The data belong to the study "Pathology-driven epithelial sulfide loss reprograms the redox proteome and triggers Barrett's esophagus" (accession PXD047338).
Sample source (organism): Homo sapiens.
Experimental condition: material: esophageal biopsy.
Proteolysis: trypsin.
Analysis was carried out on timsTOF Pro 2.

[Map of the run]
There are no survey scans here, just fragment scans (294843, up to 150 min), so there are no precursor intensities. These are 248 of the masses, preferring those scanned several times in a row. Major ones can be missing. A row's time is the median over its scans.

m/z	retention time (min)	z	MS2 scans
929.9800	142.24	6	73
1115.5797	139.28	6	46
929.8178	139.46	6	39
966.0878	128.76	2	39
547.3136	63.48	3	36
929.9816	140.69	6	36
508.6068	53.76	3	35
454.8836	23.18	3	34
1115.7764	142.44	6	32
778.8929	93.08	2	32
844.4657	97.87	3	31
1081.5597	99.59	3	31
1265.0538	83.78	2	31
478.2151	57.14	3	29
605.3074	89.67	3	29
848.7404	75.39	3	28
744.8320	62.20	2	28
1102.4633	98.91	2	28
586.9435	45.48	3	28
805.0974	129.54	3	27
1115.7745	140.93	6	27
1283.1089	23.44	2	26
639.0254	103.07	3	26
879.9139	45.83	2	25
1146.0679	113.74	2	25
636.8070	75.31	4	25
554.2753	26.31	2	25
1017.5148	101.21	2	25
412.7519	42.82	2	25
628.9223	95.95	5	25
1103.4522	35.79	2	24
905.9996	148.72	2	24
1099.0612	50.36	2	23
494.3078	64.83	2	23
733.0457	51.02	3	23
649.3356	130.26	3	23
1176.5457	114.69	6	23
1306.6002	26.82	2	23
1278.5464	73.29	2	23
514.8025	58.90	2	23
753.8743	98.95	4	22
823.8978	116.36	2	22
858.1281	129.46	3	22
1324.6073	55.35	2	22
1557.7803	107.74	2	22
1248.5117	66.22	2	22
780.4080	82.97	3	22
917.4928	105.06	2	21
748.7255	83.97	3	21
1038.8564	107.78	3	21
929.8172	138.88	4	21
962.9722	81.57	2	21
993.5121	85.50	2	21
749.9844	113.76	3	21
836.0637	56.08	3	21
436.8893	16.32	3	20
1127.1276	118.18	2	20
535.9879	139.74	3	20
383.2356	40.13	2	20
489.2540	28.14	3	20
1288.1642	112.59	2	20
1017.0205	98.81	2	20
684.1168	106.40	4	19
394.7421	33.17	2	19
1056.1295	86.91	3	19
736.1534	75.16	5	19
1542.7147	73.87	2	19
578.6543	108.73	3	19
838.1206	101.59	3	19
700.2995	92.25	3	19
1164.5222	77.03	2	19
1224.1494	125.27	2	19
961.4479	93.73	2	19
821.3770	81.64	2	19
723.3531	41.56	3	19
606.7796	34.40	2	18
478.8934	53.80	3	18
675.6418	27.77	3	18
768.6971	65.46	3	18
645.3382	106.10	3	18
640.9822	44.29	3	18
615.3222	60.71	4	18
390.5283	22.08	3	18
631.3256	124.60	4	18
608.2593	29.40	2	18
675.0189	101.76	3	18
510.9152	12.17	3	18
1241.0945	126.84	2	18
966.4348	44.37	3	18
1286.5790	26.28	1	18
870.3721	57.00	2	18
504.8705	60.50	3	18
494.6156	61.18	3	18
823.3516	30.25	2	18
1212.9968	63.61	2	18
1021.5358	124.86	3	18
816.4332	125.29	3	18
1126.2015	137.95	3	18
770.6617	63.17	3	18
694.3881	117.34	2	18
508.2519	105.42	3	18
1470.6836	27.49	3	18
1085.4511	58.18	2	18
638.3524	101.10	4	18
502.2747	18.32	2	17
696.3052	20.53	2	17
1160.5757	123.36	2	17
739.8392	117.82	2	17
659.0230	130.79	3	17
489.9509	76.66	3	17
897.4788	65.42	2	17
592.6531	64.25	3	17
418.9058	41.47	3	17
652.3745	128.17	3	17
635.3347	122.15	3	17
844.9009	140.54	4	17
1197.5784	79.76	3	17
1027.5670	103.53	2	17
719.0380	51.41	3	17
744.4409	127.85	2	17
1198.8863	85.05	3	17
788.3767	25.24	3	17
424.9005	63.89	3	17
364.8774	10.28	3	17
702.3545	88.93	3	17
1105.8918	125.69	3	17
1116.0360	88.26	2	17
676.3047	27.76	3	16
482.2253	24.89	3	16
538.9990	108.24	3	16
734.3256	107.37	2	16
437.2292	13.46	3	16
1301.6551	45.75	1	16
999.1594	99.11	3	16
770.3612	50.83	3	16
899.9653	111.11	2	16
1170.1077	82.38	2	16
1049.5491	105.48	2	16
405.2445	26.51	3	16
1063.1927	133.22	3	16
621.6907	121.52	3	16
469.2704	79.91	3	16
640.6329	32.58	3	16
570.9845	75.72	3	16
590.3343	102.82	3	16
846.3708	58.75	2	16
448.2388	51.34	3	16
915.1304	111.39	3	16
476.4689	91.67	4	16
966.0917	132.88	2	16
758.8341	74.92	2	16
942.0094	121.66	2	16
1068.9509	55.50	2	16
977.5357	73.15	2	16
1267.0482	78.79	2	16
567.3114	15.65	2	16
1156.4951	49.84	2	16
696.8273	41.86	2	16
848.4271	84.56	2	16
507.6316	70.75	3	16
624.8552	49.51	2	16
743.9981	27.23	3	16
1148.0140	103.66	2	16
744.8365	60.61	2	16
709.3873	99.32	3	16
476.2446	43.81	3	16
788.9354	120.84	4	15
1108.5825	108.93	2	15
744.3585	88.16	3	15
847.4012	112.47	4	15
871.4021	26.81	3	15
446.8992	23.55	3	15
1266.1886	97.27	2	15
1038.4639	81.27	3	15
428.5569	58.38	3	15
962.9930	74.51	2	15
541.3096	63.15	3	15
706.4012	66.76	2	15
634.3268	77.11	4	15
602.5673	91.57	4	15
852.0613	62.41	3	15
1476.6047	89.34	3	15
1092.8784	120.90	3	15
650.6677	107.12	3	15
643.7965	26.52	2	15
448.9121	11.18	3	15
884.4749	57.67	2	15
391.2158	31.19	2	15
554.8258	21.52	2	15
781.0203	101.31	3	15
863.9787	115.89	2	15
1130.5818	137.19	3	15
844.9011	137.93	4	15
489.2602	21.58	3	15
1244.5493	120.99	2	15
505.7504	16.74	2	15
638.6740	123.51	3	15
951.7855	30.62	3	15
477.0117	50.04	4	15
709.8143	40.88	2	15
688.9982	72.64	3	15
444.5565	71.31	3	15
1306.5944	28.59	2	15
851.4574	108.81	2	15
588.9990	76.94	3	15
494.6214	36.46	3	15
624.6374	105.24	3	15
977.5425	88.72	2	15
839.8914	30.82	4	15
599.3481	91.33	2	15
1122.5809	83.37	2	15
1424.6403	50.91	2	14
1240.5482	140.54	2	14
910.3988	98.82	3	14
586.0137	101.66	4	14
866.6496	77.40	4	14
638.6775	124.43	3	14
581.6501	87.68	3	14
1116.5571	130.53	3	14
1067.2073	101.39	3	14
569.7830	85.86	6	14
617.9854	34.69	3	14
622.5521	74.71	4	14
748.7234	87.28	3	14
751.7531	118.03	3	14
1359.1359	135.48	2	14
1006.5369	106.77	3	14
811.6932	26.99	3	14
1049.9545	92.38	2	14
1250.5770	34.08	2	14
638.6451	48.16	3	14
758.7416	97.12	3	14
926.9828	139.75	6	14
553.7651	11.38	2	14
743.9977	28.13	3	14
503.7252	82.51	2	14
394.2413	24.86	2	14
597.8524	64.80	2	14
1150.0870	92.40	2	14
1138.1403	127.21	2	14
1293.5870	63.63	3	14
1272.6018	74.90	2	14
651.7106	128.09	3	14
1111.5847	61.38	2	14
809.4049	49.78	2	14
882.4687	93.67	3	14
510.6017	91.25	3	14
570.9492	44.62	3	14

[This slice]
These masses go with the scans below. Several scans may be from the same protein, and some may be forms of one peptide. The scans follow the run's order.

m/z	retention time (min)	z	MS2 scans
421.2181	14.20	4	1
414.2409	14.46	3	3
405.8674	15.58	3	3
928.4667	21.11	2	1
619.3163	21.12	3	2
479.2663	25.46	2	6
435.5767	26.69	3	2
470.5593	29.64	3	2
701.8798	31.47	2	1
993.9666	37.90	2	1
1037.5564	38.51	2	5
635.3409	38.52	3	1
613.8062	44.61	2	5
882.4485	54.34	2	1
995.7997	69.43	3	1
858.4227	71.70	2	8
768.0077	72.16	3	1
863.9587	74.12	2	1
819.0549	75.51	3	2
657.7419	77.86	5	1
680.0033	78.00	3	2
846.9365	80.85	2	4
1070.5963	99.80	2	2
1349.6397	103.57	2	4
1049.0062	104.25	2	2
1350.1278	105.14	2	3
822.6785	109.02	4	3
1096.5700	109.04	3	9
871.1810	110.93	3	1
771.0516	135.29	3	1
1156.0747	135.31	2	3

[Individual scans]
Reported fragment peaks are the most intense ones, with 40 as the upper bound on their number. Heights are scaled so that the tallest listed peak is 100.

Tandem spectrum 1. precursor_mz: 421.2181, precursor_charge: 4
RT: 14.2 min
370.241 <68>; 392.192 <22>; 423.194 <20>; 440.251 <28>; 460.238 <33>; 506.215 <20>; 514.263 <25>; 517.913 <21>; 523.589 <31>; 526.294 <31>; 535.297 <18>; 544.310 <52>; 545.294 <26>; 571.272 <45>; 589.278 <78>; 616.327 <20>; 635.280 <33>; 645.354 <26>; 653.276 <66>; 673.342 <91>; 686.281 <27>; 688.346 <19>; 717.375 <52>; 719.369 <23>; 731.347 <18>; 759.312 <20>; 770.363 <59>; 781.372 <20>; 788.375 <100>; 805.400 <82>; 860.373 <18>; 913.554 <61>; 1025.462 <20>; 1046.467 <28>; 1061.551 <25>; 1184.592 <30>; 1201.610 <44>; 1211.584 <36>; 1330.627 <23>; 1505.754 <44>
Fragment annotation:
- 523.589: y13 3+
- 535.297: y4
- 719.369: b6
Interpretation: LNSYIQGKNEKEMK - 60%
From: Heme-binding protein 2 (HEBP2, Q9Y5Z4), if the peptide is right

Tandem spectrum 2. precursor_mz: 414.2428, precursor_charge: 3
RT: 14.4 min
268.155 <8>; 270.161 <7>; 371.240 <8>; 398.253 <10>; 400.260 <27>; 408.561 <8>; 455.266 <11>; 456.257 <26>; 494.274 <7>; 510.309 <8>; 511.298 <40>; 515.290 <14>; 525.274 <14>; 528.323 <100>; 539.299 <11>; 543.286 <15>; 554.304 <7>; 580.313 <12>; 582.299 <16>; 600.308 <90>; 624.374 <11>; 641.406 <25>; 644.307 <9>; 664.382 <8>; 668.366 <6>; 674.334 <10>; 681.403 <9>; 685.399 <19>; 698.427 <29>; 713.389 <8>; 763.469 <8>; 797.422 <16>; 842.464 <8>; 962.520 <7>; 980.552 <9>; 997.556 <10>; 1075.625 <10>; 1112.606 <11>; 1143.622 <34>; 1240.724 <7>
Fragment annotation:
- 371.240: a3
- 408.561: p-NH3 3+
- 456.257: b4
- 510.309: y4-H2O
- 511.298: y4-NH3
- 515.290: a5
- 525.274: b5-H2O
- 528.323: y4
- 543.286: b5
- 582.299: b6-H2O
- 600.308: b6
- 624.374: y5-NH3
- 641.406: y5
- 681.403: y6-NH3
- 685.399: a7
- 698.427: y6
- 713.389: b7
- 997.556: b9
Interpretation: RLEGSGLQRPK - 99%
From: Protein-glutamine gamma-glutamyltransferase K (TGM1, P22735)

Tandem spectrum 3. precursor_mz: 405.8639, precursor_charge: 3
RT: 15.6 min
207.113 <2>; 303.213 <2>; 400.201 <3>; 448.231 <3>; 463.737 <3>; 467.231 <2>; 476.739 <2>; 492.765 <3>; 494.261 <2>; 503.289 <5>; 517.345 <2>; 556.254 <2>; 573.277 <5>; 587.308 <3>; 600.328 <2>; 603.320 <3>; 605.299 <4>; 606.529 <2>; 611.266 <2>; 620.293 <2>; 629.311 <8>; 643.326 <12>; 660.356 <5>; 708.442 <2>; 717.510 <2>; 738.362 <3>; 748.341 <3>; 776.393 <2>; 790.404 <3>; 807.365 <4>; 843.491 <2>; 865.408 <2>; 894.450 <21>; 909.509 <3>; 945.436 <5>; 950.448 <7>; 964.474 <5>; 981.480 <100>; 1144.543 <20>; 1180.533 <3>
Fragment annotation:
- 207.113: a2
- 643.326: y7-NH3
- 660.356: y7
- 790.404: y8-NH3
- 894.450: y9
- 964.474: y10-NH3
- 981.480: y10
- 1144.543: y11
Interpretation: AYSSFGGGR(+14.02)GSR - 30%
From: Eukaryotic translation initiation factor 4H (EIF4H, Q15056), if the peptide is right

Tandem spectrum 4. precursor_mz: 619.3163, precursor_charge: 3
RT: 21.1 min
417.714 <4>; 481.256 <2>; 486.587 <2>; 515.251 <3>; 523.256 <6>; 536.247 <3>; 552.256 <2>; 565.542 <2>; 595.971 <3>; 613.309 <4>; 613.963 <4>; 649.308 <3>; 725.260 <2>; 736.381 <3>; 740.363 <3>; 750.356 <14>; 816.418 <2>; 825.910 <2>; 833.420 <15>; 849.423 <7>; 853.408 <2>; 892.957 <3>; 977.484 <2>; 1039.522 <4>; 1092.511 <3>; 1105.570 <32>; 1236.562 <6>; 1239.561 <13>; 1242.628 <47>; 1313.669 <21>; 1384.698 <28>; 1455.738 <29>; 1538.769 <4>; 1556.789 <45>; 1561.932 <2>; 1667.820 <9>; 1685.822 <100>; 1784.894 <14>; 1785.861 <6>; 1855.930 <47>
Fragment annotation:
- 481.256: y8 2+
- 523.256: y4
- 613.309: p-H2O 3+
- 736.381: y6
- 740.363: b15-NH3 2+
- 833.420: y7
- 892.957: y17 2+
- 1105.570: y10
- 1242.628: y11
- 1313.669: y12
- 1384.698: y13
- 1455.738: y14
- 1538.769: y15-H2O
- 1556.789: y15
- 1667.820: y16-H2O
- 1685.822: y16
- 1784.894: y17
- 1855.930: p
Interpretation: AVETAAAHGSKPNVYANR - 99%
From: Protein-glutamine gamma-glutamyltransferase K (TGM1, P22735)

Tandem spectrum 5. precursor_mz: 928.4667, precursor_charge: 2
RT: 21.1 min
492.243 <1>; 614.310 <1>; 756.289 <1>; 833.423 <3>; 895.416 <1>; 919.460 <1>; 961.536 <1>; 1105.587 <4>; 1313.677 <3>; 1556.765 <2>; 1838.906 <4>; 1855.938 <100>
The same neutral mass as scan 4, in a different charge state and at about the same time. The peaks in common include scan 4's y7, y10, y12 and y15.
Fragment annotation:
- 614.310: b7
- 833.423: y7
- 895.416: b10
- 919.460: p-H2O 2+
- 961.536: y8
- 1105.587: y10
- 1313.677: y12
- 1556.765: y15
- 1855.938: p
Interpretation: AVETAAAHGSKPNVYANR - 90%
From: Protein-glutamine gamma-glutamyltransferase K (TGM1, P22735)

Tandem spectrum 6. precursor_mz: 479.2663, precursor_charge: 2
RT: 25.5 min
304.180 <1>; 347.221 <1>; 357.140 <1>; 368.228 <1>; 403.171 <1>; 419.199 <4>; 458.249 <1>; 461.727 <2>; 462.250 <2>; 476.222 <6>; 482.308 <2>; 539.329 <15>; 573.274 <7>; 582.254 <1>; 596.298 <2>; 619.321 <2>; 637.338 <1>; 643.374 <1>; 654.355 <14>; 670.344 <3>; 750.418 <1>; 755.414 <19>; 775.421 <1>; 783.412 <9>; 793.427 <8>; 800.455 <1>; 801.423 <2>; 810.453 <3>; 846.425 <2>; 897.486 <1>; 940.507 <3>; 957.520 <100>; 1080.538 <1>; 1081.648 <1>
Fragment annotation:
- 304.180: b2
- 368.228: y3-NH3
- 419.199: b3
- 476.222: b4
- 482.308: y4
- 539.329: y5
- 573.274: b5
- 637.338: y6-NH3
- 654.355: y6
- 755.414: a7
- 783.412: b7
- 793.427: y7-NH3
- 810.453: y7
- 957.520: p
Interpretation: FRDGPPLR - 99%
From: Eukaryotic translation initiation factor 4H (EIF4H, Q15056)

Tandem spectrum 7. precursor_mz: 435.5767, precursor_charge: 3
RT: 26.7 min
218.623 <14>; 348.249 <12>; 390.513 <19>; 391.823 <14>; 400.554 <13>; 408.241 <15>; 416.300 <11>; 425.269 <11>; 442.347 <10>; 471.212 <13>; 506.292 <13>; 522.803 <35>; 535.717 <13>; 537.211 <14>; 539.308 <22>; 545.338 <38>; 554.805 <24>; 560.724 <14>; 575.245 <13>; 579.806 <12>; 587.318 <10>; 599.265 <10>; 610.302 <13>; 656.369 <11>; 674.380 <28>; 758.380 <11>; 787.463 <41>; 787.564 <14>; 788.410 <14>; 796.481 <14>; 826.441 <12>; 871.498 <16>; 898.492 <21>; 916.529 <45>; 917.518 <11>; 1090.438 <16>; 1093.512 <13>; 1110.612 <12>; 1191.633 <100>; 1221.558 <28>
Fragment annotation:
- 416.300: y3
- 522.803: y8 2+
- 545.338: y4
- 579.806: b9 2+
- 587.318: y9-H2O 2+
- 656.369: y5-H2O
- 674.380: y5
- 787.463: y6
- 898.492: y7-H2O
- 1191.633: y9
Interpretation: LM(+15.99)KELEEIRK - 99%
From: Ubiquitin-conjugating enzyme E2 L3 (UBE2L3, P68036) (or a close relative)

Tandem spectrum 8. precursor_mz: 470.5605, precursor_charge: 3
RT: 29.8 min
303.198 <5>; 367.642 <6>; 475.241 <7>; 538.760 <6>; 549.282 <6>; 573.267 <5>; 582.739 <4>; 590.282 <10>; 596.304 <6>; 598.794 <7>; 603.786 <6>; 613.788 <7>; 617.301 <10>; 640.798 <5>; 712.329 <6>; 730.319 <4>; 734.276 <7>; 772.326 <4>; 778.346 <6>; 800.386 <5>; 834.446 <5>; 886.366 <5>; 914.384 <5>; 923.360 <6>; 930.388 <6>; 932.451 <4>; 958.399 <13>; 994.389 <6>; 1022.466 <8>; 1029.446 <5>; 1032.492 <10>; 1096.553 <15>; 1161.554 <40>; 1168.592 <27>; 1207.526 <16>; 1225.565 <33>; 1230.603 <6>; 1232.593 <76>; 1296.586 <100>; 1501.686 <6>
Fragment annotation:
- 303.198: y3
- 475.241: y8 2+
- 603.786: b10 2+
- 834.446: y7
- 932.451: y8-NH3
- 1161.554: y10-CH4SO
- 1207.526: y10-H2O
- 1225.565: y10
- 1232.593: y11-CH4SO
- 1296.586: y11
Interpretation: LAEM(+15.99)DRDLM(+15.99)VGK - 95%
From: Protein LZIC (LZIC, Q8WZA0)

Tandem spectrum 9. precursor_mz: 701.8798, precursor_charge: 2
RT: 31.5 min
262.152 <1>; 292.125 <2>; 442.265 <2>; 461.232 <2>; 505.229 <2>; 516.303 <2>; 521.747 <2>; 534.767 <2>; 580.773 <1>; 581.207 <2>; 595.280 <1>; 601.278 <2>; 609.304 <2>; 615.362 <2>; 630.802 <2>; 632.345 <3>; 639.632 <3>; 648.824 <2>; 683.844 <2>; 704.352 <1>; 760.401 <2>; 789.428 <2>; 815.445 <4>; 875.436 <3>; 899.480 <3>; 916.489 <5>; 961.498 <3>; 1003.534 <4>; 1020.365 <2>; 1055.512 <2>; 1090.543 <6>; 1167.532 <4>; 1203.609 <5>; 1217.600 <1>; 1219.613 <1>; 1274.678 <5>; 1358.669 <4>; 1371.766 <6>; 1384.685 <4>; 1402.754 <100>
Fragment annotation:
- 615.362: y5
- 815.445: y7
- 899.480: y8-NH3
- 916.489: y8
- 1003.534: y9
- 1090.543: y10
- 1274.678: y12
Interpretation: KAISSTEAVLNNR - 99%
From: RNA-binding protein 27 (RBM27, Q9P2N5) (or a close relative)

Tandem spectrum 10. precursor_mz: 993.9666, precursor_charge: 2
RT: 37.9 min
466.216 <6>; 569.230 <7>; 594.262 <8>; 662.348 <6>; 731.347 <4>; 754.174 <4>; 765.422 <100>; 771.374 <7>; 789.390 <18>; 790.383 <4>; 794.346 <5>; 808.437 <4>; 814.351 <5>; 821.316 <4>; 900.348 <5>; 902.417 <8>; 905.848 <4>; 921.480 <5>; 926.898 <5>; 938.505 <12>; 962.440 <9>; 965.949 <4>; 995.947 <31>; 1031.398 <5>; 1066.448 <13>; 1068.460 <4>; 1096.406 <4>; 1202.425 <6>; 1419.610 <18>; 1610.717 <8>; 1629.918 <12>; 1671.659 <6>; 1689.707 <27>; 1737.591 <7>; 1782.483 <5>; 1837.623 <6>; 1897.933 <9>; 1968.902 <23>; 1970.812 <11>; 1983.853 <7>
Fragment annotation:
- 466.216: y4
- 594.262: y5
- 662.348: b6
- 794.346: y7
- 921.480: b9
- 1066.448: y10
- 1689.707: y16
Interpretation: ALIYNSSTAGSQAEQSGM(+15.99)R - 90%
From: Pleckstrin homology domain-containing family A member 7 (PLEKHA7, Q6IQ23)

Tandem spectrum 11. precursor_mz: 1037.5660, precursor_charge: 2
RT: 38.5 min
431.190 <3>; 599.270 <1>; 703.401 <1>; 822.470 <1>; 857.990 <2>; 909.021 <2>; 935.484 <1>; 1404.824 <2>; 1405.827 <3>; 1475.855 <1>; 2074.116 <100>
Fragment annotation:
- 599.270: b6
- 822.470: y17 2+
- 857.990: y18 2+
- 1404.824: y14
- 1405.827: y14 13C
- 1475.855: y15
- 2074.116: p
Interpretation: (+42.01)-SETAPAAPAAPAPAEKTPVKK - 60%
From: Histone H1.4 (H1-4, P10412), if the peptide is right

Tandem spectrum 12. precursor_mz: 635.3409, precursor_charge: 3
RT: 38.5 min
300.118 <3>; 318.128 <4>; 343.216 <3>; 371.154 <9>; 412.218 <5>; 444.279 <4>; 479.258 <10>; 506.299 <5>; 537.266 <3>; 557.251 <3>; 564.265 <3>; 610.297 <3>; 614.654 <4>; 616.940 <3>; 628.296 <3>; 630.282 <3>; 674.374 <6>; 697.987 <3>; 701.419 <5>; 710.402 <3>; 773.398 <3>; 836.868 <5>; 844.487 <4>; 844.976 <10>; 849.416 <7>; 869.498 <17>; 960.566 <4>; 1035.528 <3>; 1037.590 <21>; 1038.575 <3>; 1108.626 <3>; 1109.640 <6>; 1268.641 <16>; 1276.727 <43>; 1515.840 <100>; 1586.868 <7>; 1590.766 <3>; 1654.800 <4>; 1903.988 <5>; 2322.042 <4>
Fragment annotation:
- 300.118: b3-H2O
- 318.128: b3
- 371.154: b4-H2O
- 444.279: y4
- 479.258: PAAPAA internal
- 557.251: b6
- 628.296: b7
- 674.374: y14 2+
- 701.419: y6
- 844.487: y18 2+
- 849.416: b10-H2O
- 869.498: y8
- 1035.528: b12
- 1037.590: y10
- 1108.626: y11
- 1276.727: y13
- 1515.840: y16
- 1586.868: y17
- 1903.988: p
Interpretation: SETAPAAPAAPAPAEKTPVK - 99%
From: Histone H1.4 (H1-4, P10412)

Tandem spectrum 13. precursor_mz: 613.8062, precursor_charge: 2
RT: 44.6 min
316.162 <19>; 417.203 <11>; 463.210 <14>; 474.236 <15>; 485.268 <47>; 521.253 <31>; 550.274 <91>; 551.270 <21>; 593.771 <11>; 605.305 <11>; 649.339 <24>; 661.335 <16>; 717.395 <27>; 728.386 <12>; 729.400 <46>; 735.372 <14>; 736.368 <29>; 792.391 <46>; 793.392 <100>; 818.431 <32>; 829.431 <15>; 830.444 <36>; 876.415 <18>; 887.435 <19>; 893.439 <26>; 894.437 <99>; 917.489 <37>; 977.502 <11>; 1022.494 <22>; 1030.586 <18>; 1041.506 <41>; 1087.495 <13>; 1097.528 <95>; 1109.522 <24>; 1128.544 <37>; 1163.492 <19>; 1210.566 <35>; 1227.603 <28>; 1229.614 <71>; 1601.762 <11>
Fragment annotation:
- 316.162: b3-H2O
- 474.236: b5-H2O
- 485.268: y5-CH4SO
- 605.305: p-NH3 2+
- 735.372: y7
- 792.391: y8
- 876.415: y9-NH3
- 893.439: y9
- 1022.494: y10-H2O
- 1109.522: y11-H2O
Interpretation: VSFTGSVPTGM(+15.99)K - 35%
From: 4-trimethylaminobutyraldehyde dehydrogenase (ALDH9A1, P49189), if the peptide is right

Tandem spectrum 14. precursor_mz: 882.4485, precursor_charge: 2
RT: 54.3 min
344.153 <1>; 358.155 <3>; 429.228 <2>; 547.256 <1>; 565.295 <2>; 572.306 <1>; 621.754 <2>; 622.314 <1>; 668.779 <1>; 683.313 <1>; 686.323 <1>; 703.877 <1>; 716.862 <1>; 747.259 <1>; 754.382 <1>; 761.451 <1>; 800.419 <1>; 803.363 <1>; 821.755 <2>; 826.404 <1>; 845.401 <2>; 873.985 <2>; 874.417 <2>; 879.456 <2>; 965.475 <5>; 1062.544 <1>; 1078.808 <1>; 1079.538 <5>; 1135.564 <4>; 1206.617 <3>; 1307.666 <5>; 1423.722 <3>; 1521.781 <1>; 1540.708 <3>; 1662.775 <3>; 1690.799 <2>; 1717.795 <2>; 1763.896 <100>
Fragment annotation:
- 358.155: b3
- 547.256: y4-H2O
- 686.323: b7
- 703.877: y13 2+
- 965.475: y8
- 1135.564: y10
- 1206.617: y11
- 1307.666: y12
- 1521.781: y14
Interpretation: IEDVTAGLSANKENFR - 90%
From: Pleckstrin homology domain-containing family A member 7 (PLEKHA7, Q6IQ23)

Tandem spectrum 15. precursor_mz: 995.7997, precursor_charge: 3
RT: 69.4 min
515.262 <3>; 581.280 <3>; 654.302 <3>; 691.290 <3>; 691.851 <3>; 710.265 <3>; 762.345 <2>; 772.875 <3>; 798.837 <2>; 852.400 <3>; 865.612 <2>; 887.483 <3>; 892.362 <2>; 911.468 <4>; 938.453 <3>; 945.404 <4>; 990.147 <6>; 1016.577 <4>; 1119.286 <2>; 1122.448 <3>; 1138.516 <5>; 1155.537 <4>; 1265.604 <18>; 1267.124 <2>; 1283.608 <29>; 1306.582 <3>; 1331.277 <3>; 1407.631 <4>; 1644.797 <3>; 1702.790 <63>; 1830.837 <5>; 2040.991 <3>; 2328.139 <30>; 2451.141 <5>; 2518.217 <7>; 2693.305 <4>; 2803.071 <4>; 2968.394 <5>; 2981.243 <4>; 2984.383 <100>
Fragment annotation:
- 515.262: b5
- 945.404: b9
- 990.147: p-NH3 3+
- 1138.516: b11-NH3
- 1155.537: b11
- 1265.604: b12-H2O
- 1283.608: b12
- 1306.582: y12
- 1407.631: y13
- 1702.790: y16
- 1830.837: y17
- 2040.991: y19
Interpretation: SDVGRW(+15.99)GGNPLQPPTTPSPEPEPEPDGR - 35%
From: Protein-glutamine gamma-glutamyltransferase K (TGM1, P22735), if the peptide is right

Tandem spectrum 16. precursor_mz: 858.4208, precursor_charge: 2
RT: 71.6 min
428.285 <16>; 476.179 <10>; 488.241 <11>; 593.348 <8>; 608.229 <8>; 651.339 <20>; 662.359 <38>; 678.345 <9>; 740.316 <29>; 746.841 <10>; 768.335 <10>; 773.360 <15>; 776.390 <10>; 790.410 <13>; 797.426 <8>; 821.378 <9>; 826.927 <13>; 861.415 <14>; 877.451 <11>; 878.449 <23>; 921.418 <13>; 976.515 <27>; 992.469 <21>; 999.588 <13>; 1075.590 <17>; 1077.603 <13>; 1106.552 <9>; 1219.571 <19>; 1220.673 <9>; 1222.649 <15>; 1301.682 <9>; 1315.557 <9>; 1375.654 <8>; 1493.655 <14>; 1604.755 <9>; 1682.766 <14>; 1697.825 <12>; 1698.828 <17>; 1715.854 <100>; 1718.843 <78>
Fragment annotation:
- 476.179: b5-H2O
- 662.359: y5
- 740.316: b7
- 776.390: y14-NH3 2+
- 790.410: y6
- 821.378: b8-H2O
- 877.451: y7
- 976.515: y8
- 1075.590: y9
- 1222.649: y10
Interpretation: M(+15.99)STGTFVVSQPLNYR - 90%
From: 4-trimethylaminobutyraldehyde dehydrogenase (ALDH9A1, P49189)

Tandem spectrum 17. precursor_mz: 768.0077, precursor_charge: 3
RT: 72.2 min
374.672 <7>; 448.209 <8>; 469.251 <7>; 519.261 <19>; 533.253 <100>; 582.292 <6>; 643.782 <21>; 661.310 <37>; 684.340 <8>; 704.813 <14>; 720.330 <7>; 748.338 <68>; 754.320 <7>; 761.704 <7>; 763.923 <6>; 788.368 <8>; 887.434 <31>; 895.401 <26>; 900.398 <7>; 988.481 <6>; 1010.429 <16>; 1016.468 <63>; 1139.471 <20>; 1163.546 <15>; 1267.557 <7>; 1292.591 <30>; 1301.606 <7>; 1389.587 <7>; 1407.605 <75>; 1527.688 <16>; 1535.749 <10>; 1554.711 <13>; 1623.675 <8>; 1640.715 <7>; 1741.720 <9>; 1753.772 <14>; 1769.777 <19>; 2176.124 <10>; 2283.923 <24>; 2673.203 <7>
Fragment annotation:
- 374.672: y6 2+
- 448.209: y7 2+
- 469.251: y4-CH4SO
- 519.261: b5
- 533.253: y4
- 643.782: y10 2+
- 661.310: y5
- 684.340: y6-CH4SO
- 748.338: y6
- 788.368: b8
- 887.434: b9
- 895.401: y7
- 988.481: a10
- 1010.429: y8
- 1016.468: b10
- 1139.471: y9
- 1163.546: b11
- 1292.591: b12
- 1389.587: b13-H2O
- 1407.605: b13
- 1554.711: b14
- 1623.675: b15-H2O
- 1769.777: b16
Interpretation: SGFARPGDVEFEDFSQPM(+15.99)NR - 99%
From: Cdc42-interacting protein 4 (TRIP10, Q15642)

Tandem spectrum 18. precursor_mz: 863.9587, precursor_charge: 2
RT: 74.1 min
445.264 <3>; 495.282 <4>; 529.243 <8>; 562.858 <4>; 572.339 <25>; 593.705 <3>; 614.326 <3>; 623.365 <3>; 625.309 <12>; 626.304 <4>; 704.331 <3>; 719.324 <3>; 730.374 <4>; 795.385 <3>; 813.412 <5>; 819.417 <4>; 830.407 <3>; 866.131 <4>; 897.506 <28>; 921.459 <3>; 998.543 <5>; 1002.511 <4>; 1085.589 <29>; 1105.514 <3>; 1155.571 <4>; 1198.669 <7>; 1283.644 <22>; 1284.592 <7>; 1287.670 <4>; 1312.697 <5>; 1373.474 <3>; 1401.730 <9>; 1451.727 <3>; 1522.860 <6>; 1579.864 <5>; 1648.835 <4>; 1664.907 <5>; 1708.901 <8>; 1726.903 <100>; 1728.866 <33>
Fragment annotation:
- 529.243: b5
- 572.339: y6
- 625.309: b6-NH3
- 830.407: b8
- 897.506: y9
- 998.543: y10
- 1085.589: y11
- 1155.571: b11
- 1198.669: y12
- 1312.697: y13
- 1522.860: y15
- 1579.864: y16
- 1726.903: p
Interpretation: M(+15.99)GPLNISTPVEPVAASK - 99%
From: Ubiquitin carboxyl-terminal hydrolase 8 (USP8, P40818)

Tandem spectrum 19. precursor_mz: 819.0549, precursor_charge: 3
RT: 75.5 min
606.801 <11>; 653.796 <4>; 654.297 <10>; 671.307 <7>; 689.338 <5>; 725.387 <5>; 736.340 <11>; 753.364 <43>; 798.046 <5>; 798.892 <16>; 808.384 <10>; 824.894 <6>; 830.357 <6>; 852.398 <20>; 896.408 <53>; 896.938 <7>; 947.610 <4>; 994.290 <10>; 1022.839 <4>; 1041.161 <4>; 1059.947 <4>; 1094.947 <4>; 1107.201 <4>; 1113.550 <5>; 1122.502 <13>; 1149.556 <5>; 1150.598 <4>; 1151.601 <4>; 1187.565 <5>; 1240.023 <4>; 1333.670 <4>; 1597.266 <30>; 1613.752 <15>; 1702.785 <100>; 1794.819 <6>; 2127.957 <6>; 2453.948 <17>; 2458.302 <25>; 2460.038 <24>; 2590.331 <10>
Fragment annotation:
- 653.796: y12 2+
- 736.340: b7-NH3
- 753.364: b7
- 896.408: y8
- 1122.502: y10
- 1149.556: b11
- 1702.785: y16
Interpretation: WGGNPLQPPTTPSPEPEPEPDGR - 60%
From: Protein-glutamine gamma-glutamyltransferase K (TGM1, P22735), if the peptide is right

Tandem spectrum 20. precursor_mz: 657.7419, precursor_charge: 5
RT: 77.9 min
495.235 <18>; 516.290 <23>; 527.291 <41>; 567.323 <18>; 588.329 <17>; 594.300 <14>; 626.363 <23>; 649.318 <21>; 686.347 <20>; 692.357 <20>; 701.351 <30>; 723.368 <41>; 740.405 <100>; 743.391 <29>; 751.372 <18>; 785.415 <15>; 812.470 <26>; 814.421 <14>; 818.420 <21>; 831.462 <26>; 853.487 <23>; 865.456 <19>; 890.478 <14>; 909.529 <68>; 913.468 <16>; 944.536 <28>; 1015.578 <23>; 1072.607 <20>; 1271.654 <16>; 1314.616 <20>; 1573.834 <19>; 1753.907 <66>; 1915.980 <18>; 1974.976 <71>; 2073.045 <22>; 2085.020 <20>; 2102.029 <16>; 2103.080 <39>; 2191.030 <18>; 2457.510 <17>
Fragment annotation:
- 527.291: y5
- 626.363: y6
- 723.368: y7-NH3
- 740.405: y7
- 853.487: y8
- 890.478: b8
- 2085.020: b18
- 2103.080: y19
Interpretation: VTMPVAYKEYRPHLVDQGAM(+31.99)LLNVSGHVK - 30%; else VTM(+31.99)PVAYKEYRPHLVDQGAMLLNVSGHVK - 5%
Too few site-determining ions to place the modification firmly.
From: Protein-glutamine gamma-glutamyltransferase K (TGM1, P22735), if the peptide is right

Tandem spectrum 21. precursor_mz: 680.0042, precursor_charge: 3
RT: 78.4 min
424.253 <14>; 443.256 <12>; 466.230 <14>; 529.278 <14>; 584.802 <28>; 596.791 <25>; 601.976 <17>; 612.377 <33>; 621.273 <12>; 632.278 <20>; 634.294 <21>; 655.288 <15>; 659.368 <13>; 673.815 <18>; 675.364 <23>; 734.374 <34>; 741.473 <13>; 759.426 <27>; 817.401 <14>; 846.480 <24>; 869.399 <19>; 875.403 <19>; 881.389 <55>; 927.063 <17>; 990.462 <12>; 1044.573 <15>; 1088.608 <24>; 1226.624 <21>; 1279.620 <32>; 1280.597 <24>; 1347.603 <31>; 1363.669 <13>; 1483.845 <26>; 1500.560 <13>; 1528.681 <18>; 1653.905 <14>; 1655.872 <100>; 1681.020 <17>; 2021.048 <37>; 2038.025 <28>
Fragment annotation:
- 596.791: y10 2+
- 612.377: b6
- 621.273: y5
- 759.426: b7
- 846.480: b8
- 881.389: y7
- 1044.573: b10
- 1279.620: y11
Interpretation: STKPVVFSPTLM(+15.99)LTDEEK - 90%
From: Ubiquitin carboxyl-terminal hydrolase 8 (USP8, P40818)

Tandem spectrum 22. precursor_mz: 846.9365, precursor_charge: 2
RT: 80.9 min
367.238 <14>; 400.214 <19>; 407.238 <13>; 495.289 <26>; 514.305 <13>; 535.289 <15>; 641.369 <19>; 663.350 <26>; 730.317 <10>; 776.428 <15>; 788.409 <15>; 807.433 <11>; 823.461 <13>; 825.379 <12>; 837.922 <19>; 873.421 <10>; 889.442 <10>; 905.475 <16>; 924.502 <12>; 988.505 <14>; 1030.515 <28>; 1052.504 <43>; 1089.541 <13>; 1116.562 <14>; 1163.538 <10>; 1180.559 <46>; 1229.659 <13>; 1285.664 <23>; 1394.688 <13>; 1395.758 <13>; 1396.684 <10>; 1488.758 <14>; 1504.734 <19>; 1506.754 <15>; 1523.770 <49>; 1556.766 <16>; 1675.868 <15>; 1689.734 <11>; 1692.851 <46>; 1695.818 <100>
Fragment annotation:
- 400.214: b4
- 407.238: y3
- 495.289: b5-H2O
- 535.289: y4
- 641.369: b6
- 663.350: y5
- 776.428: y6
- 788.409: b7
- 837.922: p-H2O 2+
- 905.475: y7
- 988.505: y8-CH4SO
- 1030.515: b9
- 1052.504: y8
- 1116.562: y9-CH4SO
- 1163.538: y9-NH3
- 1180.559: y9
- 1394.688: y11
- 1504.734: y12-H2O
- 1692.851: p
Interpretation: AVQTLQM(+15.99)ELQQIM(+15.99)K - 99%
From: Glutamine--fructose-6-phosphate aminotransferase [isomerizing] 1 (GFPT1, Q06210)

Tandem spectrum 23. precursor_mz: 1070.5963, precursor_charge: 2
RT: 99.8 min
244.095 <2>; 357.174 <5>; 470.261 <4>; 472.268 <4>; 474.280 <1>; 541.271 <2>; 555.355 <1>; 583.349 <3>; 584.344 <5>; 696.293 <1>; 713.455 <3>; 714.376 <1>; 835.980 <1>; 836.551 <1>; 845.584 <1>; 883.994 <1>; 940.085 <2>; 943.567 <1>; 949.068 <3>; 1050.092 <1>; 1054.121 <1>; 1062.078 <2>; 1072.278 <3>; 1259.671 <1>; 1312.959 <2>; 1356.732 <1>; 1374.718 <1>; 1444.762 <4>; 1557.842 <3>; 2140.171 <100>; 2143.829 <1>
Fragment annotation:
- 244.095: b2
- 357.174: b3
- 470.261: b4
- 472.268: y4
- 583.349: b5
- 713.455: y6
- 714.376: y13-NH3 2+
- 835.980: y15 2+
- 883.994: y16-NH3 2+
- 949.068: y17 2+
- 1062.078: p-NH3 2+
- 1259.671: y11
- 1444.762: y13
- 1557.842: y14
- 2140.171: p
Interpretation: NEIIILANTTNTELKDLPK - 90%
From: Twinfilin-1 (TWF1, Q12792)

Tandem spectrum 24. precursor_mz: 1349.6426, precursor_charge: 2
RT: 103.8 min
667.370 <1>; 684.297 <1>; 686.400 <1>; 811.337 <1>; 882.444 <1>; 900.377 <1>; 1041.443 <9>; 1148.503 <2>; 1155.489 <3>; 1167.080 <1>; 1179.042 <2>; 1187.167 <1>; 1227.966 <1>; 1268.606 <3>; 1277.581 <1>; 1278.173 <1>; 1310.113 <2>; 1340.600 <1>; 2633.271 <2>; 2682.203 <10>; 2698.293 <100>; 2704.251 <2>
Fragment annotation:
- 684.297: y6
- 1041.443: y9
- 1268.606: b13-CH4SO
- 2698.293: p
Interpretation: VISAM(+15.99)VNSLDDNGVLIGNWSGDYSR - 60%
From: Protein-glutamine gamma-glutamyltransferase K (TGM1, P22735), if the peptide is right

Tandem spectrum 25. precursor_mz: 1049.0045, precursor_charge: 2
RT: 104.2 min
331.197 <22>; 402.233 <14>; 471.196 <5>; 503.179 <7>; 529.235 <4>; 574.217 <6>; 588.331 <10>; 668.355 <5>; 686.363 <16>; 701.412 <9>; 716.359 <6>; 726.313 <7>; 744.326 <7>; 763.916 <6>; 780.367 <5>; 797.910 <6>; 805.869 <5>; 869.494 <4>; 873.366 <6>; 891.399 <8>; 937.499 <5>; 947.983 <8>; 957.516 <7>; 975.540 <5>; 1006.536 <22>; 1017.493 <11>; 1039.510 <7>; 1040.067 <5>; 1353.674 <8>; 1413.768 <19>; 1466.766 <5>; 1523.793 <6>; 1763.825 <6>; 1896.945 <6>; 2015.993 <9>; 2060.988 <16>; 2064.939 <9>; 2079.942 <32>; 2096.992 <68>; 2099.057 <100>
Fragment annotation:
- 331.197: y3
- 402.233: y4
- 503.179: b4
- 574.217: b5
- 588.331: y6
- 701.412: y7
- 726.313: b7-H2O
- 744.326: b7
- 797.910: y16 2+
- 873.366: b8-H2O
- 947.983: y18 2+
- 1006.536: y10
- 1353.674: y13
- 1466.766: y14
- 1523.793: y15
- 2096.992: p
Interpretation: DSWNAGIM(+15.99)TVM(+15.99)SALSVAPSK - 99%
From: MICOS complex subunit MIC13 (MICOS13, Q5XKP0)

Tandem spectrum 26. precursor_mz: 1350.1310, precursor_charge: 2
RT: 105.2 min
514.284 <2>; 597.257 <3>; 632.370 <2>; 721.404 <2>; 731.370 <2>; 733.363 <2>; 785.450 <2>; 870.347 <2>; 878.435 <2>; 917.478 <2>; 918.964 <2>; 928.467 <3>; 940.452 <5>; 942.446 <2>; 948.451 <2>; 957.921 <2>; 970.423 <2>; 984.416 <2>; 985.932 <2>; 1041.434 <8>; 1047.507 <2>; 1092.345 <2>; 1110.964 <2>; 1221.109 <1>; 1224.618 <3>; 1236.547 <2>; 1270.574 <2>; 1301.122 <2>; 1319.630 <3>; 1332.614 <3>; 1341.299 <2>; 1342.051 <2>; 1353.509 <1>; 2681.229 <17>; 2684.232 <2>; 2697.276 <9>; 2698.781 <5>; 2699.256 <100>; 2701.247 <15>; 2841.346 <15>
Fragment annotation:
- 597.257: y5
- 731.370: b7
- 984.416: y8
- 1041.434: y9
- 1332.614: b13
Interpretation: VISAM(+15.99)VNSLDDNGVLIGNWSGDYSR picked at isotope +1 - 25%; else VISAM(+15.99)VNSLDDN(+0.98)GVLIGNWSGDYSR - 15%; else VISAM(+15.99)VN(+0.98)SLDDNGVLIGNWSGDYSR - 10%
From: Protein-glutamine gamma-glutamyltransferase K (TGM1, P22735), if the peptide is right

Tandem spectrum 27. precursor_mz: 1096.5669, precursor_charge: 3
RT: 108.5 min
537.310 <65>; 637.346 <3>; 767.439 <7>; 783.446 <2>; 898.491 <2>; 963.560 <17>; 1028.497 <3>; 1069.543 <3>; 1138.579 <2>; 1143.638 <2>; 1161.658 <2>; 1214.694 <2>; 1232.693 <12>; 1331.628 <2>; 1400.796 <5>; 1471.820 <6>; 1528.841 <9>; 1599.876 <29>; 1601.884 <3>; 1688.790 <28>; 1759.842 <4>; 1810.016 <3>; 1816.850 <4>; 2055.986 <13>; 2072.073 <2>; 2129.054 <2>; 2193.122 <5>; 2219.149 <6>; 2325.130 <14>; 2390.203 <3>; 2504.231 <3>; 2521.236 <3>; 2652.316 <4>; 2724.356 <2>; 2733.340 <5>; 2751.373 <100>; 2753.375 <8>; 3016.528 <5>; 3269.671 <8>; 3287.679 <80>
Fragment annotation:
- 537.310: y5
- 767.439: b9
- 783.446: y7
- 963.560: b11
- 1028.497: y20 2+
- 1069.543: y10
- 1138.579: b25 2+
- 1143.638: b13-H2O
- 1161.658: b13
- 1214.694: b14-H2O
- 1232.693: b14
- 1331.628: y12
- 1400.796: b16
- 1471.820: b17
- 1528.841: b18
- 1599.876: b19
- 1688.790: y15
- 1759.842: y16
- 1810.016: b21
- 1816.850: y17
- 2055.986: y20
- 2072.073: b23
- 2219.149: b24
- 2325.130: y23
- 2390.203: b26
- 2504.231: y25-NH3
- 2521.236: y25
- 2652.316: b28
- 2733.340: b29-H2O
- 2751.373: b29
- 3016.528: b32
- 3287.679: p
Interpretation: KPAAGLSAAPVPTAPAAGAPLM(+15.99)DFGNDFVPPAPR - 99%
From: Isoform B of Reticulon-4 (RTN4, Q9NQC3-2) (or a close relative)

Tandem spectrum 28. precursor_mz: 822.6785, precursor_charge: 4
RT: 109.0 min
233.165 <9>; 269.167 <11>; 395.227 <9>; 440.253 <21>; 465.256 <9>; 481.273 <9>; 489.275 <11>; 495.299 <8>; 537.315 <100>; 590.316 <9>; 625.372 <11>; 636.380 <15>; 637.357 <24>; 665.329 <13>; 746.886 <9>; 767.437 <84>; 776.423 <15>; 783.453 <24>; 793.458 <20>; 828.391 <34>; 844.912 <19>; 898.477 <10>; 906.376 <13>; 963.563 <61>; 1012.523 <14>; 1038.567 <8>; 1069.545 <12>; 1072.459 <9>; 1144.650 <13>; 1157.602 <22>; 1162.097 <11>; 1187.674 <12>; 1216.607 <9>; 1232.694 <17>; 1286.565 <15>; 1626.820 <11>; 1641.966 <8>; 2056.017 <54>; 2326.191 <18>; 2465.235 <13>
The same neutral mass as scan 27, in a different charge state and at about the same time. The peaks in common include scan 27's b9, b11, b14, y5, y7, y10 and y20.
Fragment annotation:
- 395.227: PVPT internal
- 440.253: y4
- 537.315: y5
- 625.372: b7
- 636.380: y6
- 767.437: b9
- 783.453: y7
- 844.912: y15 2+
- 898.477: y8
- 963.563: b11
- 1012.523: y9
- 1069.545: y10
- 1144.650: b13-NH3
- 1216.607: y11
- 1232.694: b14
- 2056.017: y20
Interpretation: KPAAGLSAAPVPTAPAAGAPLM(+15.99)DFGNDFVPPAPR - 90%
From: Isoform B of Reticulon-4 (RTN4, Q9NQC3-2) (or a close relative)

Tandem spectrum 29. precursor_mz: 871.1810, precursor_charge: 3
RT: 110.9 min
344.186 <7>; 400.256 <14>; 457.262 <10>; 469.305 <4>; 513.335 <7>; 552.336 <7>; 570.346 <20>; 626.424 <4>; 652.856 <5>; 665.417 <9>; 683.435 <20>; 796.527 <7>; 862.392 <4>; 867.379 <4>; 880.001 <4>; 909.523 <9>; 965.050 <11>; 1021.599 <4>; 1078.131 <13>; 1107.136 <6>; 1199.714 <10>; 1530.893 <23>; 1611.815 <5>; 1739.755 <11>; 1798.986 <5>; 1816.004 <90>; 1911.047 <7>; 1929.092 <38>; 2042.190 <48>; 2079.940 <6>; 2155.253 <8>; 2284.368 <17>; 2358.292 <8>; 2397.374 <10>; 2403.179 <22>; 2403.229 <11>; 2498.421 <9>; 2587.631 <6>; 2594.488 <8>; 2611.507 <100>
Fragment annotation:
- 400.256: y4
- 457.262: b4
- 469.305: LELL internal
- 513.335: y5
- 552.336: b5-H2O
- 570.346: b5
- 626.424: y6
- 665.417: b6-H2O
- 683.435: b6
- 796.527: b7
- 880.001: y17 2+
- 965.050: y19 2+
- 1021.599: y20 2+
- 1078.131: y21 2+
- 1530.893: y15
- 1798.986: y18-NH3
- 1816.004: y18
- 1911.047: y19-H2O
- 1929.092: y19
- 2042.190: y20
- 2155.253: y21
- 2397.374: y23
- 2498.421: y24
- 2611.507: p
Interpretation: ITLELLIGNNPEVGKGTHVIIPVGK - 90%
From: Protein-glutamine gamma-glutamyltransferase K (TGM1, P22735)

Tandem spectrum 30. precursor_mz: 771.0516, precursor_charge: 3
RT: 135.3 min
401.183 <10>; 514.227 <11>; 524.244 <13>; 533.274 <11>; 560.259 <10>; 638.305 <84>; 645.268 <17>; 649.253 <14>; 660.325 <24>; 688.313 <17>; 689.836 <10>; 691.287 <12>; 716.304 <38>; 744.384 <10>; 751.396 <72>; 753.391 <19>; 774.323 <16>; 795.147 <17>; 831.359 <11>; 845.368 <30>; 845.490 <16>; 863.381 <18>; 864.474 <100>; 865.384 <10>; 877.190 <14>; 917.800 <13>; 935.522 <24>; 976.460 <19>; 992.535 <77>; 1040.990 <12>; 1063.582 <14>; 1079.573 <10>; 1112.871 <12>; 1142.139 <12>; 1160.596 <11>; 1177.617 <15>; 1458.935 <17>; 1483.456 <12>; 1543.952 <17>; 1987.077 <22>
Fragment annotation:
- 533.274: y4-H2O
- 638.305: y5
- 645.268: b6
- 688.313: a7
- 716.304: b7
- 751.396: y6
- 845.368: b8-H2O
- 863.381: b8
- 864.474: y7
- 935.522: y8
- 976.460: b9
- 992.535: y9
- 1063.582: y10
- 1160.596: y11-NH3
- 1177.617: y11
Interpretation: LTADDEAFLSANAGAILSQFEK - 99%
From: Protein LZIC (LZIC, Q8WZA0)

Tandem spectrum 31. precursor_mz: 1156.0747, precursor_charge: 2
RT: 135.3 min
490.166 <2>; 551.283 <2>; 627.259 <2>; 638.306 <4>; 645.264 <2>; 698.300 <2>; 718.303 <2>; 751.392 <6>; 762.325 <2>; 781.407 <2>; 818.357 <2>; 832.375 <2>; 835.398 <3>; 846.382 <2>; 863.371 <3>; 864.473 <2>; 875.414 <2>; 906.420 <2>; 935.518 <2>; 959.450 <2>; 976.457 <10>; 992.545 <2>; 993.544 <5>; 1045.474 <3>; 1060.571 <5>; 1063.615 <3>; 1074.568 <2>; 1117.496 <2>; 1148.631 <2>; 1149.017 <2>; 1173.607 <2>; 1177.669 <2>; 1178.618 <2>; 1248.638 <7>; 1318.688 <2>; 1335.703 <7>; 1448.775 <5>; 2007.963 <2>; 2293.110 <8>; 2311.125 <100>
Same neutral mass as scan 30, at another charge and at about the same time. Recurring here: scan 30's b6, b8, b9, y5, y6, y7, y8 and y9.
Fragment annotation:
- 551.283: y4
- 627.259: b6-H2O
- 638.306: y5
- 645.264: b6
- 698.300: b7-H2O
- 751.392: y6
- 863.371: b8
- 864.473: y7
- 935.518: y8
- 976.457: b9
- 992.545: y9
- 1045.474: b10-H2O
- 1248.638: y12
- 1318.688: y13-NH3
- 1335.703: y13
- 1448.775: y14
- 2007.963: y19-H2O
- 2311.125: p
Interpretation: LTADDEAFLSANAGAILSQFEK - 90%
From: Protein LZIC (LZIC, Q8WZA0)

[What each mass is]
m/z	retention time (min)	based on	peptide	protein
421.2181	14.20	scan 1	LNSYIQGKNEKEMK (uncertain)	HEBP2, if the peptide is right
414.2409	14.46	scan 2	RLEGSGLQRPK	TGM1
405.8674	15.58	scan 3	AYSSFGGGR(+14.02)GSR (only a guess)	EIF4H, if the peptide is right
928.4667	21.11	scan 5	AVETAAAHGSKPNVYANR	TGM1
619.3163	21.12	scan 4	AVETAAAHGSKPNVYANR	TGM1
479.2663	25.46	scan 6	FRDGPPLR	EIF4H
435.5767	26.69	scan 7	LM(+15.99)KELEEIRK	UBE2L3 (or a close relative)
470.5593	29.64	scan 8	LAEM(+15.99)DRDLM(+15.99)VGK	LZIC
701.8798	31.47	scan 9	KAISSTEAVLNNR	RBM27 (or a close relative)
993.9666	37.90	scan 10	ALIYNSSTAGSQAEQSGM(+15.99)R	PLEKHA7
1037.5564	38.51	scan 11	(+42.01)-SETAPAAPAAPAPAEKTPVKK (uncertain)	H1-4, if the peptide is right
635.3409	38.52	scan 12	SETAPAAPAAPAPAEKTPVK	H1-4
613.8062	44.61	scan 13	VSFTGSVPTGM(+15.99)K (only a guess)	ALDH9A1, if the peptide is right
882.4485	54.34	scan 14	IEDVTAGLSANKENFR	PLEKHA7
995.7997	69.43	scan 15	SDVGRW(+15.99)GGNPLQPPTTPSPEPEPEPDGR (only a guess)	TGM1, if the peptide is right
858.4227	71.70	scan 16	M(+15.99)STGTFVVSQPLNYR	ALDH9A1
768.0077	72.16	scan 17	SGFARPGDVEFEDFSQPM(+15.99)NR	TRIP10
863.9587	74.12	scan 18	M(+15.99)GPLNISTPVEPVAASK	USP8
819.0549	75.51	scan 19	WGGNPLQPPTTPSPEPEPEPDGR (uncertain)	TGM1, if the peptide is right
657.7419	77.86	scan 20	VTMPVAYKEYRPHLVDQGAM(+31.99)LLNVSGHVK (only a guess)	TGM1, if the peptide is right
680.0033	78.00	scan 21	STKPVVFSPTLM(+15.99)LTDEEK	USP8
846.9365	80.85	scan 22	AVQTLQM(+15.99)ELQQIM(+15.99)K	GFPT1
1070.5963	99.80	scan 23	NEIIILANTTNTELKDLPK	TWF1
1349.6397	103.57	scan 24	VISAM(+15.99)VNSLDDNGVLIGNWSGDYSR (uncertain)	TGM1, if the peptide is right
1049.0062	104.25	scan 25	DSWNAGIM(+15.99)TVM(+15.99)SALSVAPSK	MICOS13
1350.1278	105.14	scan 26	VISAM(+15.99)VNSLDDNGVLIGNWSGDYSR picked at isotope +1 (only a guess)	TGM1, if the peptide is right
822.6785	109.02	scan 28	KPAAGLSAAPVPTAPAAGAPLM(+15.99)DFGNDFVPPAPR	RTN4 (or a close relative)
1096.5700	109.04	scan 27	KPAAGLSAAPVPTAPAAGAPLM(+15.99)DFGNDFVPPAPR	RTN4 (or a close relative)
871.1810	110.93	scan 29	ITLELLIGNNPEVGKGTHVIIPVGK	TGM1
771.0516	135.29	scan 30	LTADDEAFLSANAGAILSQFEK	LZIC
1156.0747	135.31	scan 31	LTADDEAFLSANAGAILSQFEK	LZIC

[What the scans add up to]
- Scans 2, 4, 5 and 29: 3 peptides of Protein-glutamine gamma-glutamyltransferase K (TGM1, P22735). These scans cover residues 163-187, 556-573 and 727-737 of its 817 residues. Scans 15, 19, 20, 24 and 26 may belong here too.
- Scans 8, 30 and 31: 2 peptides of Protein LZIC (LZIC, Q8WZA0). These scans cover residues 110-121 and 145-166 of its 190 residues.
- Scans 10 and 14: 2 peptides of Pleckstrin homology domain-containing family A member 7 (PLEKHA7, Q6IQ23). These scans cover residues 240-258 and 815-830 of its 1121 residues.
- Scans 18 and 21: 2 peptides of Ubiquitin carboxyl-terminal hydrolase 8 (USP8, P40818). These scans cover residues 372-388 and 445-462 of its 1118 residues.